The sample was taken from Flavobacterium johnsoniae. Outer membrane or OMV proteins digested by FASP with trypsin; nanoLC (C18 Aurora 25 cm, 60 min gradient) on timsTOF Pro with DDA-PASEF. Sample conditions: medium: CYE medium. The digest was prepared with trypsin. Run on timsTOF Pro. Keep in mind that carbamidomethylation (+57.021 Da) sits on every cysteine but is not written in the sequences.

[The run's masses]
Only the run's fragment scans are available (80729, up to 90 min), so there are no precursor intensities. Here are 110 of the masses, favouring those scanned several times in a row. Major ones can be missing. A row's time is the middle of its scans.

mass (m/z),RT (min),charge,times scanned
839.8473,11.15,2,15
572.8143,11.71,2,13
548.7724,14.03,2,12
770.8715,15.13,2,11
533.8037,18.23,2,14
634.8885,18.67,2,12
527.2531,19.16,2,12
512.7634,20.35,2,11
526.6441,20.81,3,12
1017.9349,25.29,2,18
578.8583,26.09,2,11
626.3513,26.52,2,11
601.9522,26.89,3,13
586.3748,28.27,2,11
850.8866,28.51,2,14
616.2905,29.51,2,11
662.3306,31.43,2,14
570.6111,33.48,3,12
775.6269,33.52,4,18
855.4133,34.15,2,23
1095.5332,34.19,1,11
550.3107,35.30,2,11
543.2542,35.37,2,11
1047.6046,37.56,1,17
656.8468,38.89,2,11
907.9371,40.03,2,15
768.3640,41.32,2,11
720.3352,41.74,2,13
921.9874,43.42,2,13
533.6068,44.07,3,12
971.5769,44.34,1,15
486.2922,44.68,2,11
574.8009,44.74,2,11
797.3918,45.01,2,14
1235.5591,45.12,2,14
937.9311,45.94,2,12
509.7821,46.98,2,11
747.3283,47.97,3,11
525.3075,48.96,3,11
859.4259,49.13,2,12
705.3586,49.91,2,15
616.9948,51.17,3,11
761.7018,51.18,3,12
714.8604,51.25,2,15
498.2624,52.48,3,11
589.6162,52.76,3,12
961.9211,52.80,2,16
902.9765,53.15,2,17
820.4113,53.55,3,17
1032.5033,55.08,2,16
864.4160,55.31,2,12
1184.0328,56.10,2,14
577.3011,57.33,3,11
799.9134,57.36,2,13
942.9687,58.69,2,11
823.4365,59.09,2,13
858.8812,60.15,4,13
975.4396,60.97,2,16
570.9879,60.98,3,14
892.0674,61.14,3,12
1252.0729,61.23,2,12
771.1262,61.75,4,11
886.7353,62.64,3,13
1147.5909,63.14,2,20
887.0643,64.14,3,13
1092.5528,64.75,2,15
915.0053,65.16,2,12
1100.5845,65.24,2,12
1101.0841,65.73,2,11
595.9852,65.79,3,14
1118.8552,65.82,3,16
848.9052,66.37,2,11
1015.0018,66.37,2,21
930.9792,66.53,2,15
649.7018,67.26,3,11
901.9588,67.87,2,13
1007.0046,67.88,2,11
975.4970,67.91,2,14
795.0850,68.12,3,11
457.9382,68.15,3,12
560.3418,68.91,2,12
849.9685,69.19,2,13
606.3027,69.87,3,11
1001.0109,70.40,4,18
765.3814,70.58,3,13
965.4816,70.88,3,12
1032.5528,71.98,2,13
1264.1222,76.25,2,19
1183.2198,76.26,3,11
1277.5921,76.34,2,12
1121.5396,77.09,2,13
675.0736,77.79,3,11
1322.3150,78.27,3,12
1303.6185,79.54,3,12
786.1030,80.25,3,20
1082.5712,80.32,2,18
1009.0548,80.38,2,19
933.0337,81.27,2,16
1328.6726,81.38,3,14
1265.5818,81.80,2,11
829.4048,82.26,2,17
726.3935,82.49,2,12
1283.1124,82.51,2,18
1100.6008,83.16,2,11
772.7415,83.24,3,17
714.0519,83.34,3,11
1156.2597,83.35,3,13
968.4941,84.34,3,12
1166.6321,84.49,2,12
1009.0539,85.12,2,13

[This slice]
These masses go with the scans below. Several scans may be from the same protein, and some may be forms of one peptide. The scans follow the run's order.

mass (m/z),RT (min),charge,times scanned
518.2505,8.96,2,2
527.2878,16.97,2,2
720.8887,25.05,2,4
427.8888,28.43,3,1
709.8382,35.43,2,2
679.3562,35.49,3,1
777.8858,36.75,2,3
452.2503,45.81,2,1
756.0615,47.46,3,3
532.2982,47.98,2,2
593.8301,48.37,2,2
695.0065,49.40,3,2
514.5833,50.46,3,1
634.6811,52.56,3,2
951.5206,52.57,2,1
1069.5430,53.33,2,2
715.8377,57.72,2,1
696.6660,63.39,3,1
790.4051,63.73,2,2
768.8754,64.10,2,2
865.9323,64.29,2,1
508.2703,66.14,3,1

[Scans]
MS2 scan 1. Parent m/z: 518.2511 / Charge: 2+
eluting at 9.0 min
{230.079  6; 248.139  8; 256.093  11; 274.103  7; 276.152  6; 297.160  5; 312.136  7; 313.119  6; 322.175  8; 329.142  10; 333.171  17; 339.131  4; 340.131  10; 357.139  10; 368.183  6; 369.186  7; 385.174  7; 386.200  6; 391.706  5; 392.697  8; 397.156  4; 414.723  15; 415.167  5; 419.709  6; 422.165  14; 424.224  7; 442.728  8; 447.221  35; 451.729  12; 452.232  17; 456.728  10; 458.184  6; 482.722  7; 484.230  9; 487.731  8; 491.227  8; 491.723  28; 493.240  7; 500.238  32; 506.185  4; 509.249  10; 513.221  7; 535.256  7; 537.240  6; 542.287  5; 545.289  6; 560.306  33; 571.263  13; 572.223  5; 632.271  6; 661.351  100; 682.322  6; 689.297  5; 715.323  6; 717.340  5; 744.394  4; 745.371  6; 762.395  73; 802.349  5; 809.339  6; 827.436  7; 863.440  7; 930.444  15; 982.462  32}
Peak identities: 276.152 [y2] | 333.171 [y3] | 447.221 [y4] | 560.306 [y5] | 661.351 [y6] | 762.395 [y7] | 863.440 [y8] | 274.103 [b3] | 542.287 [y5-H2O] | 322.175 [y6-H2O(2+)] | 744.394 [y7-H2O] | 745.371 [y7-NH3] | 451.729 [y9-H2O(2+)] | 452.232 [y9-NH3(2+)] | 256.093 [b3-H2O] | 357.139 [b4-H2O] | 458.184 [b5-H2O] | 571.263 [b6-H2O] | 509.249 [prec-H2O(2+)] | 386.200 [internal-TLNG]
Call: DGTTTLNGEK
Estimated probability: 99%
Alternative assignments: none
From: Outer membrane protein beta-barrel domain-containing protein (SAMN05444388_101630, A0A1M6QHY4)

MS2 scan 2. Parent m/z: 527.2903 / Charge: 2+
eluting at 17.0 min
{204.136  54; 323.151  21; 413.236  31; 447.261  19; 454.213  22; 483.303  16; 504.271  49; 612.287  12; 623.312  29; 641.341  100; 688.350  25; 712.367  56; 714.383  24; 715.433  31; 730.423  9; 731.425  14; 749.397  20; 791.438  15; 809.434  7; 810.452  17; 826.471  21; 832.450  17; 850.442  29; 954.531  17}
Peak identities: 204.136 [y2] | 447.261 [y5] | 504.271 [y6] | 641.341 [y7] | 712.367 [y8] | 413.236 [b4] | 749.397 [b8] | 850.442 [b9]
Call: DLLAHGAATGK
Estimated probability: 99%
Alternative assignments: none
From: RND family efflux transporter, MFP subunit (SAMN05444388_11473, A0A1M5UNT3)

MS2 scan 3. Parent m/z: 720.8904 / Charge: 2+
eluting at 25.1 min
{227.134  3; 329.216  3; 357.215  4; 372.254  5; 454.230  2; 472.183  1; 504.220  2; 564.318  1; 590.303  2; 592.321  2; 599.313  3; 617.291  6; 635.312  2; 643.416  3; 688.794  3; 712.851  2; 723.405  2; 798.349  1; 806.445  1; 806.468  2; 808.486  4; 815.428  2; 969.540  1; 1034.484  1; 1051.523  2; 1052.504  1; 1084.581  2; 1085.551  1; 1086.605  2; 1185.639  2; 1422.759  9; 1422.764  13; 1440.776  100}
Peak identities: 372.254 [y3] | 643.416 [y6] | 806.468 [y7] | 969.540 [y8] | 1084.581 [y9] | 592.321 [y10(2+)] | 357.215 [b3] | 635.312 [b5] | 599.313 [b10(2+)] | 454.230 [b4-H2O] | 617.291 [b5-H2O] | 1051.523 [b9-H2O] | 1052.504 [b9-NH3] | 590.303 [b10-H2O(2+)] | 329.216 [a3] | 1440.776 [prec]
Call: EKVDYYASIKPK
Estimated probability: 99%
Alternative assignments: none
From: peptidylprolyl isomerase (ppiA, Q8KRN3)

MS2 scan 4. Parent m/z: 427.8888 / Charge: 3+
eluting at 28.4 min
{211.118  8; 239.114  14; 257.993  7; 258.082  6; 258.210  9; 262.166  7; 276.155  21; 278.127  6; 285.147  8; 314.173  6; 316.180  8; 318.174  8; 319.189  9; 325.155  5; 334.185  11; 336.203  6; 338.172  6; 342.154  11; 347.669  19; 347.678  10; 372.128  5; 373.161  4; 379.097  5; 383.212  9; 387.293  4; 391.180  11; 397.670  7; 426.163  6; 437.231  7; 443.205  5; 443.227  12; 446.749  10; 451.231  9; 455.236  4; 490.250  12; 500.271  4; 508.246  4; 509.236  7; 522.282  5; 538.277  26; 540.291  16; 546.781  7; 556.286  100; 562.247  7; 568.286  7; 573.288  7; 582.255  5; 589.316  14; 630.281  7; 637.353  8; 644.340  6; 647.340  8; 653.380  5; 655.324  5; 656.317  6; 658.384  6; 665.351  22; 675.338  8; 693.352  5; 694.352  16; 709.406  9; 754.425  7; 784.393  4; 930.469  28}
Peak identities: 276.155 [y2] | 391.180 [y3] | 490.250 [y4] | 589.316 [y5] | 930.469 [y8] | 522.282 [y9(2+)] | 239.114 [b2] | 556.286 [b5] | 693.352 [b6] | 568.286 [b10(2+)] | 334.185 [b3-H2O] | 538.277 [b5-H2O] | 675.338 [b6-H2O] | 338.172 [b6-H2O(2+)] | 211.118 [a2] | 665.351 [a6] | 314.173 [internal-VVD] | 336.203 [internal-HVV] | 342.154 [internal-FGH] | 451.231 [internal-HVVD]
Call: HTIFGHVVDEK
Estimated probability: 99%
Alternative assignments: none
From: peptidylprolyl isomerase (ppiA, Q8KRN3)

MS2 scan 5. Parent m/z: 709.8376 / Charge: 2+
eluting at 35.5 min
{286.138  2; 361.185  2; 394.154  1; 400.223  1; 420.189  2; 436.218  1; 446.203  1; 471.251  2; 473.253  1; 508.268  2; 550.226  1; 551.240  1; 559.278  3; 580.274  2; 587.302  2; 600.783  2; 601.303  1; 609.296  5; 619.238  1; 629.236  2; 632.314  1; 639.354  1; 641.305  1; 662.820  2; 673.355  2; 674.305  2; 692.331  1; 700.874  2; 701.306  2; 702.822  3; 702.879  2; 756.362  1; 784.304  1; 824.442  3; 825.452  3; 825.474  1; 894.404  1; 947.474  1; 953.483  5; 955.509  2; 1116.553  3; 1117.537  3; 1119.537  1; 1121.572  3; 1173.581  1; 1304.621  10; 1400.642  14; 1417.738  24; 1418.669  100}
Peak identities: 508.268 [y3] | 824.442 [y6] | 953.483 [y7] | 1116.553 [y8] | 609.296 [y9(2+)] | 1304.621 [y10] | 600.783 [y9-NH3(2+)] | 1418.669 [prec]
Call: NSTYESTKFWR
Estimated probability: 90%
Alternative assignments: none
From: Outer membrane protein beta-barrel domain-containing protein (SAMN05444388_101630, A0A1M6QHY4)

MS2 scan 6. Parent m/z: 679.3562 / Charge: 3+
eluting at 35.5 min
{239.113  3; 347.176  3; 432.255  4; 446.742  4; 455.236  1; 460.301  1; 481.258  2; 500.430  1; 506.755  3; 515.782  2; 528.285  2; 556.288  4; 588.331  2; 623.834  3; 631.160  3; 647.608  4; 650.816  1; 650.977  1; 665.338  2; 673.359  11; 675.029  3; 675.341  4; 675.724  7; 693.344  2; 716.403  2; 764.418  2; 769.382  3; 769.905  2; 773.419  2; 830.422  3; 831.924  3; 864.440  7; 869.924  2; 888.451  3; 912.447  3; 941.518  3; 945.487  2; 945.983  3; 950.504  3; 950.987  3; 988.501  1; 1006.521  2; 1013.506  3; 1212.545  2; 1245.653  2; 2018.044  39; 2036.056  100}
Compared with scan 4, the neutral mass is about 754.40 Da heavier. The peaks in common include that scan's b2, b5 and b6. Shifted by that mass, divided by the ion's charge: scan 4's b10(2+) to 945.487 (b17(2+) here).
Peak identities: 588.331 [y5] | 716.403 [y6] | 773.419 [y7] | 515.782 [y9(2+)] | 239.113 [b2] | 556.288 [b5] | 693.344 [b6] | 347.176 [b6(2+)] | 1006.521 [b9] | 888.451 [b16(2+)] | 945.487 [b17(2+)] | 481.258 [b4-H2O] | 675.341 [b6-H2O] | 988.501 [b9-H2O] | 1245.653 [b11-H2O] | 830.422 [b15-NH3(2+)] | 673.359 [prec-H2O(3+)] | 2036.056 [prec] | 945.983 [b17(2+)+i]
Call: HTIFGHVVDEKGQEVVNK
Estimated probability: 99%
Alternative assignments: none
From: peptidylprolyl isomerase (ppiA, Q8KRN3)

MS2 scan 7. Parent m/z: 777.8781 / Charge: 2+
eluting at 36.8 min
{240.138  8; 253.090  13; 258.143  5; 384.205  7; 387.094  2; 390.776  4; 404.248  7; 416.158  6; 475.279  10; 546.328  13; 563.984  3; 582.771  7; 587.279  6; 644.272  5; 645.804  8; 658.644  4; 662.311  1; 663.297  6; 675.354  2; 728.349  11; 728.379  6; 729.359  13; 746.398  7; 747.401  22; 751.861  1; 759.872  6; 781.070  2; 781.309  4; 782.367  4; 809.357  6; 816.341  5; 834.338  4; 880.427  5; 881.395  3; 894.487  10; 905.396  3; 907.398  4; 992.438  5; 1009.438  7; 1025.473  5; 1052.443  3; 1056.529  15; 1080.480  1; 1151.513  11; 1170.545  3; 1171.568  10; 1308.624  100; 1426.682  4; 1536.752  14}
Peak identities: 404.248 [y3] | 475.279 [y4] | 546.328 [y5] | 675.354 [y6] | 746.398 [y7] | 1056.529 [y9] | 1171.568 [y10] | 1308.624 [y11] | 728.349 [y12(2+)] | 384.205 [b3] | 809.357 [b6] | 1009.438 [b8] | 1080.480 [b9] | 1151.513 [b10] | 258.143 [y2-H2O] | 728.379 [y7-H2O] | 645.804 [y11-H2O(2+)] | 644.272 [b5-H2O] | 253.090 [internal-HD] | 416.158 [internal-HDY]
Call: VFHDYFAEAAKEK
Estimated probability: 99%
Alternative assignments: none
From: peptidylprolyl isomerase (ppiA, Q8KRN3)

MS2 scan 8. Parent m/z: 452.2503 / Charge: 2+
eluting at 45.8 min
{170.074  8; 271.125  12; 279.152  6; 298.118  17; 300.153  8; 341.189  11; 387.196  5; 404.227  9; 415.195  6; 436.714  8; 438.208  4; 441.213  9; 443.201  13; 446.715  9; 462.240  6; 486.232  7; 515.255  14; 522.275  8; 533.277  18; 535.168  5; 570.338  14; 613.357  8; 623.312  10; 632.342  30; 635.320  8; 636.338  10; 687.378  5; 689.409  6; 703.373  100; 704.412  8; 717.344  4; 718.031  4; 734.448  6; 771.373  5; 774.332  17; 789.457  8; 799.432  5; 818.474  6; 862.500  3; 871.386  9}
Peak identities: 404.227 [y3] | 533.277 [y4] | 632.342 [y5] | 703.373 [y6] | 387.196 [y3-NH3] | 515.255 [y4-H2O] | 799.432 [y7-NH3] | 300.153 [internal-AVE] | 415.195 [internal-VEW] | 486.232 [internal-AVEW]
Call: SLAVEWAK
Estimated probability: 99%
Alternative assignments: none
From: NAD(P)-dependent dehydrogenase, short-chain alcohol dehydrogenase family (SAMN05444388_102648, A0A1M5JR49)

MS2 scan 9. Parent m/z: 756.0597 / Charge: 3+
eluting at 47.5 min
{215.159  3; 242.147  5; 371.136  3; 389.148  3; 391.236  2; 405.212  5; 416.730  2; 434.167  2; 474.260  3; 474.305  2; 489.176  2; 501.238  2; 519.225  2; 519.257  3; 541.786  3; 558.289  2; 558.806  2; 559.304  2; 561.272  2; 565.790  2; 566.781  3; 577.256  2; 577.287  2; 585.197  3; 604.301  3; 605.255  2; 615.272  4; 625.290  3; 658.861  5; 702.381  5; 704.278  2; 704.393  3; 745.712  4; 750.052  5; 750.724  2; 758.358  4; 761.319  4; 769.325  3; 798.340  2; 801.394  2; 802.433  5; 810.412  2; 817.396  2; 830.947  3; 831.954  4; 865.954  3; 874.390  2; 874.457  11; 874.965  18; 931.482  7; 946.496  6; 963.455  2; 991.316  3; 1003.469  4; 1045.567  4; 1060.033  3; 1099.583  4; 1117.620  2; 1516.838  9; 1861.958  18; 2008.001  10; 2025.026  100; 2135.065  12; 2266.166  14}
Peak identities: 474.305 [y4] | 704.393 [y6] | 416.730 [y7(2+)] | 946.496 [y8] | 1045.567 [y9] | 558.806 [y10(2+)] | 658.861 [y12(2+)] | 702.381 [y13(2+)] | 1516.838 [y14] | 802.433 [y15(2+)] | 830.947 [y16(2+)] | 874.457 [y17(2+)] | 1861.958 [y18] | 931.482 [y18(2+)] | 2025.026 [y19] | 242.147 [b2] | 405.212 [b3] | 519.257 [b4] | 1099.583 [y10-NH3] | 865.954 [y17-NH3(2+)] | 2008.001 [y19-NH3] | 2135.065 [y20-H2O] | 501.238 [b4-H2O] | 750.052 [prec-H2O(3+)] | 2266.166 [prec] | 559.304 [y10(2+)+i] | 874.965 [y17(2+)+i]
Call: LQYNSGSISSLAVNQTEAQKK
Estimated probability: 99%
Alternative assignments: none
From: RND efflux system, outer membrane lipoprotein, NodT family (Fjoh_3226, A5FEY6)

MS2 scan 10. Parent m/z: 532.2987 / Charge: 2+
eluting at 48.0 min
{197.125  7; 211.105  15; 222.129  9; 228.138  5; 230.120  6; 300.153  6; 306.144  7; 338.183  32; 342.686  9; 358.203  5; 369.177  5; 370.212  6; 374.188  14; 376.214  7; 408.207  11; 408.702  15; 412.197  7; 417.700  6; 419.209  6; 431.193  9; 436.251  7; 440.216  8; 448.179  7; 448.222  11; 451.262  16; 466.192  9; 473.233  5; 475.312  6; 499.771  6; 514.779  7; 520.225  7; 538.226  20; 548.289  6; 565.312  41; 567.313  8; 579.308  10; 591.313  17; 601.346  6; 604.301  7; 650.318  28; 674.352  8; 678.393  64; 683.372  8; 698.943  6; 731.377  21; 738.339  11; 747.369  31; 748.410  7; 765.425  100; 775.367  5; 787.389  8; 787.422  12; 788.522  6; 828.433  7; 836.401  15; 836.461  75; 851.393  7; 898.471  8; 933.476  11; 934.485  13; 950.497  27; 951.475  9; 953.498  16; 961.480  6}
Peak identities: 338.183 [y2] | 451.262 [y3] | 565.312 [y4] | 678.393 [y5] | 765.425 [y6] | 836.461 [y7] | 950.497 [y8] | 228.138 [b2] | 548.289 [y4-NH3] | 748.410 [y6-NH3] | 933.476 [y8-NH3] | 211.105 [b2-NH3] | 369.177 [b4-NH3]
Call: LNASINLYR
Estimated probability: 99%
Alternative assignments: none
From: RND efflux system, outer membrane lipoprotein, NodT family (Fjoh_3226, A5FEY6)

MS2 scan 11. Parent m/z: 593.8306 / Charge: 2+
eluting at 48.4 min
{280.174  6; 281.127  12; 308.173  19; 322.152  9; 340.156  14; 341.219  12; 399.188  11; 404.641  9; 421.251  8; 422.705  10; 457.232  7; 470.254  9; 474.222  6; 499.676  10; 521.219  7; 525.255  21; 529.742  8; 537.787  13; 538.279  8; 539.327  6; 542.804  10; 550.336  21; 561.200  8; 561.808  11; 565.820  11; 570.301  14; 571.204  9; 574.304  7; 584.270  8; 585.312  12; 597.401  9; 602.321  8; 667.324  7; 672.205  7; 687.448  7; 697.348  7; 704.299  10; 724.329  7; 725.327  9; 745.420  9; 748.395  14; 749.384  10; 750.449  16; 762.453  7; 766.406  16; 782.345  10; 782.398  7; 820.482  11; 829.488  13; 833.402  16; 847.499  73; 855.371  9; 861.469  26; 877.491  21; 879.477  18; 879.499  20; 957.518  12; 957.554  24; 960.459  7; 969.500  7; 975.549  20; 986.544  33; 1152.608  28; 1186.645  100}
Peak identities: 538.279 [y4] | 667.324 [y5] | 766.406 [y6] | 879.477 [y7] | 308.173 [b3] | 421.251 [b4] | 762.453 [b7] | 877.491 [b8] | 748.395 [y6-H2O] | 749.384 [y6-NH3] | 861.469 [y7-H2O] | 975.549 [y8-NH3] | 280.174 [a3] | 585.312 [prec-NH3(2+)] | 1186.645 [prec] | 457.232 [internal-VELD]
Call: GHIIVELDYK
Estimated probability: 99%
Alternative assignments: none
From: peptidylprolyl isomerase (ppiA, Q8KRN3)

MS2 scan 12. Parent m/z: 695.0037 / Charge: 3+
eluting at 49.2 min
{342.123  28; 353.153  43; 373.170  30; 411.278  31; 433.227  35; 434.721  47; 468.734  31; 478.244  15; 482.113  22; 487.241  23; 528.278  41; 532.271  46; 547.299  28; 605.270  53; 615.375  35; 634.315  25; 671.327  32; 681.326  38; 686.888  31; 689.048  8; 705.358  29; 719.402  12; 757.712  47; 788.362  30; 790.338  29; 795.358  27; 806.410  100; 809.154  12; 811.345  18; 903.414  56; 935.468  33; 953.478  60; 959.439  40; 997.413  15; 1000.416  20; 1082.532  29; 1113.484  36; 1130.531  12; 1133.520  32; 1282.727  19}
Peak identities: 634.315 [y5] | 705.358 [y6] | 806.410 [y7] | 953.478 [y8] | 528.278 [b5] | 903.414 [b8] | 1130.531 [b10] | 373.170 [y3-NH3] | 935.468 [y8-H2O] | 468.734 [y8-NH3(2+)] | 532.271 [y9-H2O(2+)] | 1113.484 [b10-NH3]
Call: IKNGDNCTVQFTAFPNEK
Estimated probability: 90%
Alternative assignments: none
From: RND family efflux transporter, MFP subunit (SAMN05444388_11473, A0A1M5UNT3)

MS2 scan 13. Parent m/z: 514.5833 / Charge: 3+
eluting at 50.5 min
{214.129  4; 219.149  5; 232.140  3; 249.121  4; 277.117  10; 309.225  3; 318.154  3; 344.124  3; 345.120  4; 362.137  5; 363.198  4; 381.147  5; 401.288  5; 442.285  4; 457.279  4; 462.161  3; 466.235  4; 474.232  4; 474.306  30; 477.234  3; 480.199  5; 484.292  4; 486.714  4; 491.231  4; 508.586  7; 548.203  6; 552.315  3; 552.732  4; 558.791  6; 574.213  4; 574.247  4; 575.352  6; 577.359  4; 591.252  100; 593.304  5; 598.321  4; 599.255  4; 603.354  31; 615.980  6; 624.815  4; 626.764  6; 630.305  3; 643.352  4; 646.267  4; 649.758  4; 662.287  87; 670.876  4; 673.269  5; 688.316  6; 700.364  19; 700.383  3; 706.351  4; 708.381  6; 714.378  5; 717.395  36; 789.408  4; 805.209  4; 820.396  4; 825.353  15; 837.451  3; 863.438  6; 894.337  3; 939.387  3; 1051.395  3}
Peak identities: 232.140 [y2] | 591.252 [y5] | 662.287 [y6] | 825.353 [y7] | 939.387 [y8] | 474.306 [b4] | 603.354 [b5] | 717.395 [b6] | 214.129 [y2-H2O] | 599.255 [y10-H2O(2+)] | 309.225 [b3-H2O] | 457.279 [b4-NH3] | 700.364 [b6-NH3] | 863.438 [b7-NH3] | 575.352 [a5] | 508.586 [prec-H2O(3+)] | 277.117 [internal-FE]
Call: KVVFENYAN(-17.03)FDGR
Estimated probability: 70%
Alternative assignments: none
From: DUF805 domain-containing protein (Fjoh_0838, A5FLN8), if the peptide is right

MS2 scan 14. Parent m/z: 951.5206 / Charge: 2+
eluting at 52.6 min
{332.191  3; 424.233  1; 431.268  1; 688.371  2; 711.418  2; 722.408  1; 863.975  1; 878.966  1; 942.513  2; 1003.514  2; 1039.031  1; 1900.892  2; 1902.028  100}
Peak identities: 332.191 [y3] | 431.268 [y4] | 688.371 [y6] | 711.418 [b6] | 942.513 [prec-H2O(2+)] | 1902.028 [prec]
Call: VRDLLNSTTTLQEVNAK
Estimated probability: 90%
Alternative assignments: none
From: Asparagine--tRNA ligase (asnS, A0A1M5TF72)

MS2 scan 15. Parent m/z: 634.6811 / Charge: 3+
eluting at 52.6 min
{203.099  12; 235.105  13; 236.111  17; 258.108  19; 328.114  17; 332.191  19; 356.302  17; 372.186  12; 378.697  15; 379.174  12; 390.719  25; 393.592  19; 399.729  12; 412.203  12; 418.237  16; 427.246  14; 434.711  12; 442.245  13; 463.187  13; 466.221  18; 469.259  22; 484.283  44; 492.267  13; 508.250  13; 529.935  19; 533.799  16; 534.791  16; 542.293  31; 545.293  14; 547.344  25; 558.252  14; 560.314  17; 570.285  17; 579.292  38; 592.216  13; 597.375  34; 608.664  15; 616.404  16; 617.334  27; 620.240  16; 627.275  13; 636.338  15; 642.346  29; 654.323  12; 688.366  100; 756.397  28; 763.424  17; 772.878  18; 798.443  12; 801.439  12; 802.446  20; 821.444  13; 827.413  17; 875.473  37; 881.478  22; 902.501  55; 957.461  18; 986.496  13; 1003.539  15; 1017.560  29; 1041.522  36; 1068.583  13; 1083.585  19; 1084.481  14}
Peak identities: 332.191 [y3] | 560.314 [y5] | 688.366 [y6] | 801.439 [y7] | 902.501 [y8] | 1003.539 [y9] | 484.283 [b4] | 597.375 [b5] | 798.443 [b7] | 399.729 [b7(2+)] | 542.293 [y5-H2O] | 986.496 [y9-NH3] | 390.719 [b7-H2O(2+)] | 881.478 [b8-H2O] | 492.267 [b9-NH3(2+)] | 1083.585 [b10-H2O]
Call: VRDLLNSTTTLQEVNAK
Estimated probability: 99%
Alternative assignments: none
From: Asparagine--tRNA ligase (asnS, A0A1M5TF72)

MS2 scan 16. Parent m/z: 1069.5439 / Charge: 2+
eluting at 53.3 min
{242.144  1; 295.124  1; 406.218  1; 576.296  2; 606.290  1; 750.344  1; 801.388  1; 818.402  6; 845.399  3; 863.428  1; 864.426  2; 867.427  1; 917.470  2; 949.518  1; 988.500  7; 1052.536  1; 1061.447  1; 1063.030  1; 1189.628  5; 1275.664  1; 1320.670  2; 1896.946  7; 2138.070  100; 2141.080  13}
Against scan 9, this peptide measures about 128.08 Da lighter. Shifted by that mass, divided by the ion's charge: scan 9's y6 to 576.296 (y5 here), y8 to 818.402 (y7 here), y9 to 917.470 (y8 here), y18(2+) to 867.427 (y17(2+) here), y19 to 1896.946 (y18 here).
Peak identities: 576.296 [y5] | 818.402 [y7] | 917.470 [y8] | 988.500 [y9] | 1275.664 [y12] | 867.427 [y17(2+)] | 1896.946 [y18] | 606.290 [b5] | 750.344 [b7] | 863.428 [b8] | 1320.670 [b13] | 801.388 [y7-NH3] | 845.399 [b8-H2O] | 2138.070 [prec]
Call: LQYNSGSISSLAVNQTEAQK
Estimated probability: 90%
Alternative assignments: none
From: RND efflux system, outer membrane lipoprotein, NodT family (Fjoh_3226, A5FEY6)

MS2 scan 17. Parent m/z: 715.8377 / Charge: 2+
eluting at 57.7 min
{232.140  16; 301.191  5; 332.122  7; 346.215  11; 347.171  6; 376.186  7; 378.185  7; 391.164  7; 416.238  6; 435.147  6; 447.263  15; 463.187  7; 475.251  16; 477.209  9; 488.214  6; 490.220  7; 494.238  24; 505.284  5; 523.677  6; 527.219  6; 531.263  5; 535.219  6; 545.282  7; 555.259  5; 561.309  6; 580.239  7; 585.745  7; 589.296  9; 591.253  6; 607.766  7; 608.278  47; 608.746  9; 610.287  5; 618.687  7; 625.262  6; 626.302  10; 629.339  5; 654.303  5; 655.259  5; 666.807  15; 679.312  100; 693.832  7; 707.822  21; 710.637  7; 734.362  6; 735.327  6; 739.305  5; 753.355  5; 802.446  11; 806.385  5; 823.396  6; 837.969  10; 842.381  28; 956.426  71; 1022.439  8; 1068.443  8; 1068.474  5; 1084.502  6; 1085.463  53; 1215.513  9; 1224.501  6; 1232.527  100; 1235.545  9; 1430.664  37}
Peak identities: 232.140 [y2] | 347.171 [y3] | 494.238 [y4] | 608.278 [y5] | 679.312 [y6] | 842.381 [y7] | 956.426 [y8] | 1085.463 [y9] | 1232.527 [y10] | 346.215 [b3] | 475.251 [b4] | 589.296 [b5] | 823.396 [b7] | 1084.502 [b9] | 477.209 [y4-NH3] | 591.253 [y5-NH3] | 1068.443 [y9-NH3] | 1215.513 [y10-NH3] | 607.766 [y10-H2O(2+)] | 734.362 [b6-H2O] | 735.327 [b6-NH3] | 806.385 [b7-NH3] | 1430.664 [prec] | 376.186 [internal-VFE] | 391.164 [internal-FEN]
Call: VVFENYANFDGR
Estimated probability: 99%
Alternative assignments: none
From: DUF805 domain-containing protein (Fjoh_0838, A5FLN8)

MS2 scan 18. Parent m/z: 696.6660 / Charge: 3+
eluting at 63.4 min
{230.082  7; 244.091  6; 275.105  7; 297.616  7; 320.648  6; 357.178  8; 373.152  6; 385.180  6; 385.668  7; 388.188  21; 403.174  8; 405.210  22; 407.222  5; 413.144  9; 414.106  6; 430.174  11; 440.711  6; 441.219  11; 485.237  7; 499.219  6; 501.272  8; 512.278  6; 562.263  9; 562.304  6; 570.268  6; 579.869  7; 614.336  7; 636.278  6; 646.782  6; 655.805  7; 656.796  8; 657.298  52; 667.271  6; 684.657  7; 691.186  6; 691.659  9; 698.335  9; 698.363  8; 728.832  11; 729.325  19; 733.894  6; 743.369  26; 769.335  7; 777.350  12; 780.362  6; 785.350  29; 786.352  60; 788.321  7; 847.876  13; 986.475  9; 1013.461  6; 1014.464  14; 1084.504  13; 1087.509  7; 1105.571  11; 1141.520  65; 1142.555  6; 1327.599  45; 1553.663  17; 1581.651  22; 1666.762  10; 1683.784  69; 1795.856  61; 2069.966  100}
Peak identities: 441.219 [y3] | 570.268 [y4] | 657.298 [y5] | 785.350 [y6] | 1013.461 [y8] | 1084.504 [y9] | 1141.520 [y10] | 1327.599 [y11] | 728.832 [y12(2+)] | 1683.784 [y14] | 405.210 [b3] | 440.711 [y7-H2O(2+)] | 562.263 [y10-H2O(2+)] | 655.805 [y11-NH3(2+)] | 1553.663 [y13-NH3] | 1666.762 [y14-NH3] | 275.105 [b2-NH3] | 388.188 [b3-NH3] | 501.272 [b4-NH3] | 614.336 [b5-H2O] | 743.369 [b6-H2O] | 986.475 [b8-H2O] | 244.091 [internal-NE] | 357.178 [internal-INE] | 373.152 [internal-EWG] | 430.174 [internal-NEW]
Call: QYLINEWGADLQSEHER
Estimated probability: 99%
Alternative assignments: none
From: Asparagine--tRNA ligase (asnS, A0A1M5TF72)

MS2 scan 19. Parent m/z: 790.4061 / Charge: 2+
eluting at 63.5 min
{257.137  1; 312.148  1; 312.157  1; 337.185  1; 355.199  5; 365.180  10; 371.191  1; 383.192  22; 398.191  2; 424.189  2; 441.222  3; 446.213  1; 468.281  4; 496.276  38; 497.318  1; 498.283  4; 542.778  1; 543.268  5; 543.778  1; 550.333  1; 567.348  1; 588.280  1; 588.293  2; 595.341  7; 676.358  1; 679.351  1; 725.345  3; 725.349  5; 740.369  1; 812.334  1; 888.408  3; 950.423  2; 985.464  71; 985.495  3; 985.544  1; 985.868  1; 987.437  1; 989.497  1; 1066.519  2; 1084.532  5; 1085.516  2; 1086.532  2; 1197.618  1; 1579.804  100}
Peak identities: 365.180 [y3] | 1084.532 [y9] | 542.778 [y9(2+)] | 496.276 [b5] | 1066.519 [y9-H2O] | 725.349 [y13-NH3(2+)] | 1197.618 [b11-H2O] | 468.281 [a5] | 1579.804 [prec]
Call: LLPGDLSEKFDM(+15.99)AK
Estimated probability: 60%
Alternative assignments: none
From: NAD(P)-dependent dehydrogenase, short-chain alcohol dehydrogenase family (SAMN05444388_102648, A0A1M5JR49), if the peptide is right

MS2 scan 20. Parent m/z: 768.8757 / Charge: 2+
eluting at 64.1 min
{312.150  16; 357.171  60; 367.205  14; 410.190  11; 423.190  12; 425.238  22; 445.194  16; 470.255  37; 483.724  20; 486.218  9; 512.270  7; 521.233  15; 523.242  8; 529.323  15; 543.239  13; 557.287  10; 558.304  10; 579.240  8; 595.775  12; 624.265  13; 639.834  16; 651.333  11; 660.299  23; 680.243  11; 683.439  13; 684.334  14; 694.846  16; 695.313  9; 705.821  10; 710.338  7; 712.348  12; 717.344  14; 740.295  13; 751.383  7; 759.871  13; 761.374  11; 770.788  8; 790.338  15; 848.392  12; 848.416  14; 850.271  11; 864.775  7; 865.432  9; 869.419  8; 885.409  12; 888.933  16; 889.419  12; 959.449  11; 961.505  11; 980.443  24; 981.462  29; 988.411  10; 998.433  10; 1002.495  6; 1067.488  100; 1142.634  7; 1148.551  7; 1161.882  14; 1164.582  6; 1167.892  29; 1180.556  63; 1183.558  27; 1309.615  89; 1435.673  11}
Peak identities: 751.383 [y6] | 865.432 [y7] | 980.443 [y8] | 1067.488 [y9] | 1180.556 [y10] | 1309.615 [y11] | 357.171 [b3] | 470.255 [b4] | 557.287 [b5] | 848.392 [y7-NH3] | 759.871 [prec-H2O(2+)]
Call: NIELSDNTLQMMK
Estimated probability: 99%
Alternative assignments: none
From: RND efflux system, outer membrane lipoprotein, NodT family (Fjoh_3226, A5FEY6)

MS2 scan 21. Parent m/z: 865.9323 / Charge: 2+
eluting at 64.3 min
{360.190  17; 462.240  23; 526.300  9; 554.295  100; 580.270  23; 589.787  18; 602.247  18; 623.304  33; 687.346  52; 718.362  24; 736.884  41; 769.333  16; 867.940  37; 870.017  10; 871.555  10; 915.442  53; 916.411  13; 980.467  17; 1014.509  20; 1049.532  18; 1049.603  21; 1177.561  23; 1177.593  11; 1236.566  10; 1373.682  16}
Peak identities: 915.442 [y8] | 1014.509 [y9] | 1177.561 [y10] | 1373.682 [y12] | 687.346 [y12(2+)] | 736.884 [y13(2+)] | 554.295 [b5] | 526.300 [a5] | 360.190 [internal-PVY]
Call: (-17.03)-QFVPVYVTENMVGHK
Estimated probability: 90%
Alternative assignments: none
From: Small ribosomal subunit protein uS19 (rpsS, A5FMZ6)

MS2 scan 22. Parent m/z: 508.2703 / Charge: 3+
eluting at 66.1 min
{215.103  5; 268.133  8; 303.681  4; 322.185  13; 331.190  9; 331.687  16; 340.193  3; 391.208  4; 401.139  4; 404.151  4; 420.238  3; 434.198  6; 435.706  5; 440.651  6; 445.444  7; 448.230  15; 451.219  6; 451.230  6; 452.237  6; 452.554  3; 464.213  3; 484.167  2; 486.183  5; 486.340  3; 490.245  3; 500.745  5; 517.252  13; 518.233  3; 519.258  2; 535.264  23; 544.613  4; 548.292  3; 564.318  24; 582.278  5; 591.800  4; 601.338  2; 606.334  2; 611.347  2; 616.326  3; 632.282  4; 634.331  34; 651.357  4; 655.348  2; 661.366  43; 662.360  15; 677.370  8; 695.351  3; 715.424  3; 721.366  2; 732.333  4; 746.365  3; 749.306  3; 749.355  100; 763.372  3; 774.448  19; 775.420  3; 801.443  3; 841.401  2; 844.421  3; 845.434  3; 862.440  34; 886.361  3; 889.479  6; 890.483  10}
Peak identities: 322.185 [y2] | 451.230 [y3] | 564.318 [y4] | 661.366 [y5] | 331.190 [y5(2+)] | 774.448 [y6] | 889.479 [y7] | 448.230 [b3] | 535.264 [b4] | 268.133 [b4(2+)] | 634.331 [b5] | 749.355 [b6] | 862.440 [b7] | 434.198 [y3-NH3] | 517.252 [b4-H2O] | 518.233 [b4-NH3] | 616.326 [b5-H2O] | 732.333 [b6-NH3] | 844.421 [b7-H2O] | 420.238 [a3] | 606.334 [a5] | 721.366 [a6] | 215.103 [internal-VD]
Call: RQYSVDLPIEFR
Estimated probability: 99%
Alternative assignments: none
From: Outer membrane protein beta-barrel domain-containing protein (SAMN05444388_101630, A0A1M6QHY4)

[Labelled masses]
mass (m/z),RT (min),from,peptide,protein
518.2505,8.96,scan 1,DGTTTLNGEK,Outer membrane protein beta-barrel domain-containing protein (A0A1M6QHY4)
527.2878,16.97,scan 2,DLLAHGAATGK,"RND family efflux transporter, MFP subunit (A0A1M5UNT3)"
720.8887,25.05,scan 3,EKVDYYASIKPK,ppiA
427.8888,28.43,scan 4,HTIFGHVVDEK,ppiA
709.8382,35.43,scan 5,NSTYESTKFWR,Outer membrane protein beta-barrel domain-containing protein (A0A1M6QHY4)
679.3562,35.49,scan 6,HTIFGHVVDEKGQEVVNK,ppiA
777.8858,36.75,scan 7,VFHDYFAEAAKEK,ppiA
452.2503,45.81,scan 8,SLAVEWAK,"NAD(P)-dependent dehydrogenase, short-chain alcohol dehydrogenase family (A0A1M5JR49)"
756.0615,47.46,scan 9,LQYNSGSISSLAVNQTEAQKK,"RND efflux system, outer membrane lipoprotein, NodT family (A5FEY6)"
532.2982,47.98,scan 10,LNASINLYR,"RND efflux system, outer membrane lipoprotein, NodT family (A5FEY6)"
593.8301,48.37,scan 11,GHIIVELDYK,ppiA
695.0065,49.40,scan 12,IKNGDNCTVQFTAFPNEK,"RND family efflux transporter, MFP subunit (A0A1M5UNT3)"
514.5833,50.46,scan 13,KVVFENYAN(-17.03)FDGR (uncertain),"DUF805 domain-containing protein (A5FLN8), if the peptide is right"
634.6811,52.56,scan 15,VRDLLNSTTTLQEVNAK,asnS
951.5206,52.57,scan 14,VRDLLNSTTTLQEVNAK,asnS
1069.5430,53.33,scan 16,LQYNSGSISSLAVNQTEAQK,"RND efflux system, outer membrane lipoprotein, NodT family (A5FEY6)"
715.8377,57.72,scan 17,VVFENYANFDGR,DUF805 domain-containing protein (A5FLN8)
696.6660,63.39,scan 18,QYLINEWGADLQSEHER,asnS
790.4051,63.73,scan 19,LLPGDLSEKFDM(+15.99)AK (uncertain),"NAD(P)-dependent dehydrogenase, short-chain alcohol dehydrogenase family (A0A1M5JR49), if the peptide is right"
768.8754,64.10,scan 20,NIELSDNTLQMMK,"RND efflux system, outer membrane lipoprotein, NodT family (A5FEY6)"
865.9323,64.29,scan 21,(-17.03)-QFVPVYVTENMVGHK,rpsS
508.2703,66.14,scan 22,RQYSVDLPIEFR,Outer membrane protein beta-barrel domain-containing protein (A0A1M6QHY4)

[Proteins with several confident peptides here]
- Scans 1, 5 and 22: 3 peptides of Outer membrane protein beta-barrel domain-containing protein (SAMN05444388_101630, A0A1M6QHY4). These scans cover residues 125-136, 139-149 and 211-220 of its 235 residues.
- Scans 2 and 12: 2 peptides of RND family efflux transporter, MFP subunit (SAMN05444388_11473, A0A1M5UNT3). These scans cover residues 130-140 and 202-219 of its 336 residues.
- Scans 3, 4, 6, 7 and 11: 5 peptides of peptidylprolyl isomerase (ppiA, Q8KRN3). These scans cover residues 37-46, 151-168, 195-207 and 216-227 of its 357 residues.
- Scans 9, 10, 16 and 20: 4 peptides of RND efflux system, outer membrane lipoprotein, NodT family (Fjoh_3226, A5FEY6). These scans cover residues 198-231 and 454-462 of its 469 residues.
- Scans 14, 15 and 18: 2 peptides of Asparagine--tRNA ligase (asnS, A0A1M5TF72). These scans cover residues 6-22 and 338-354 of its 481 residues.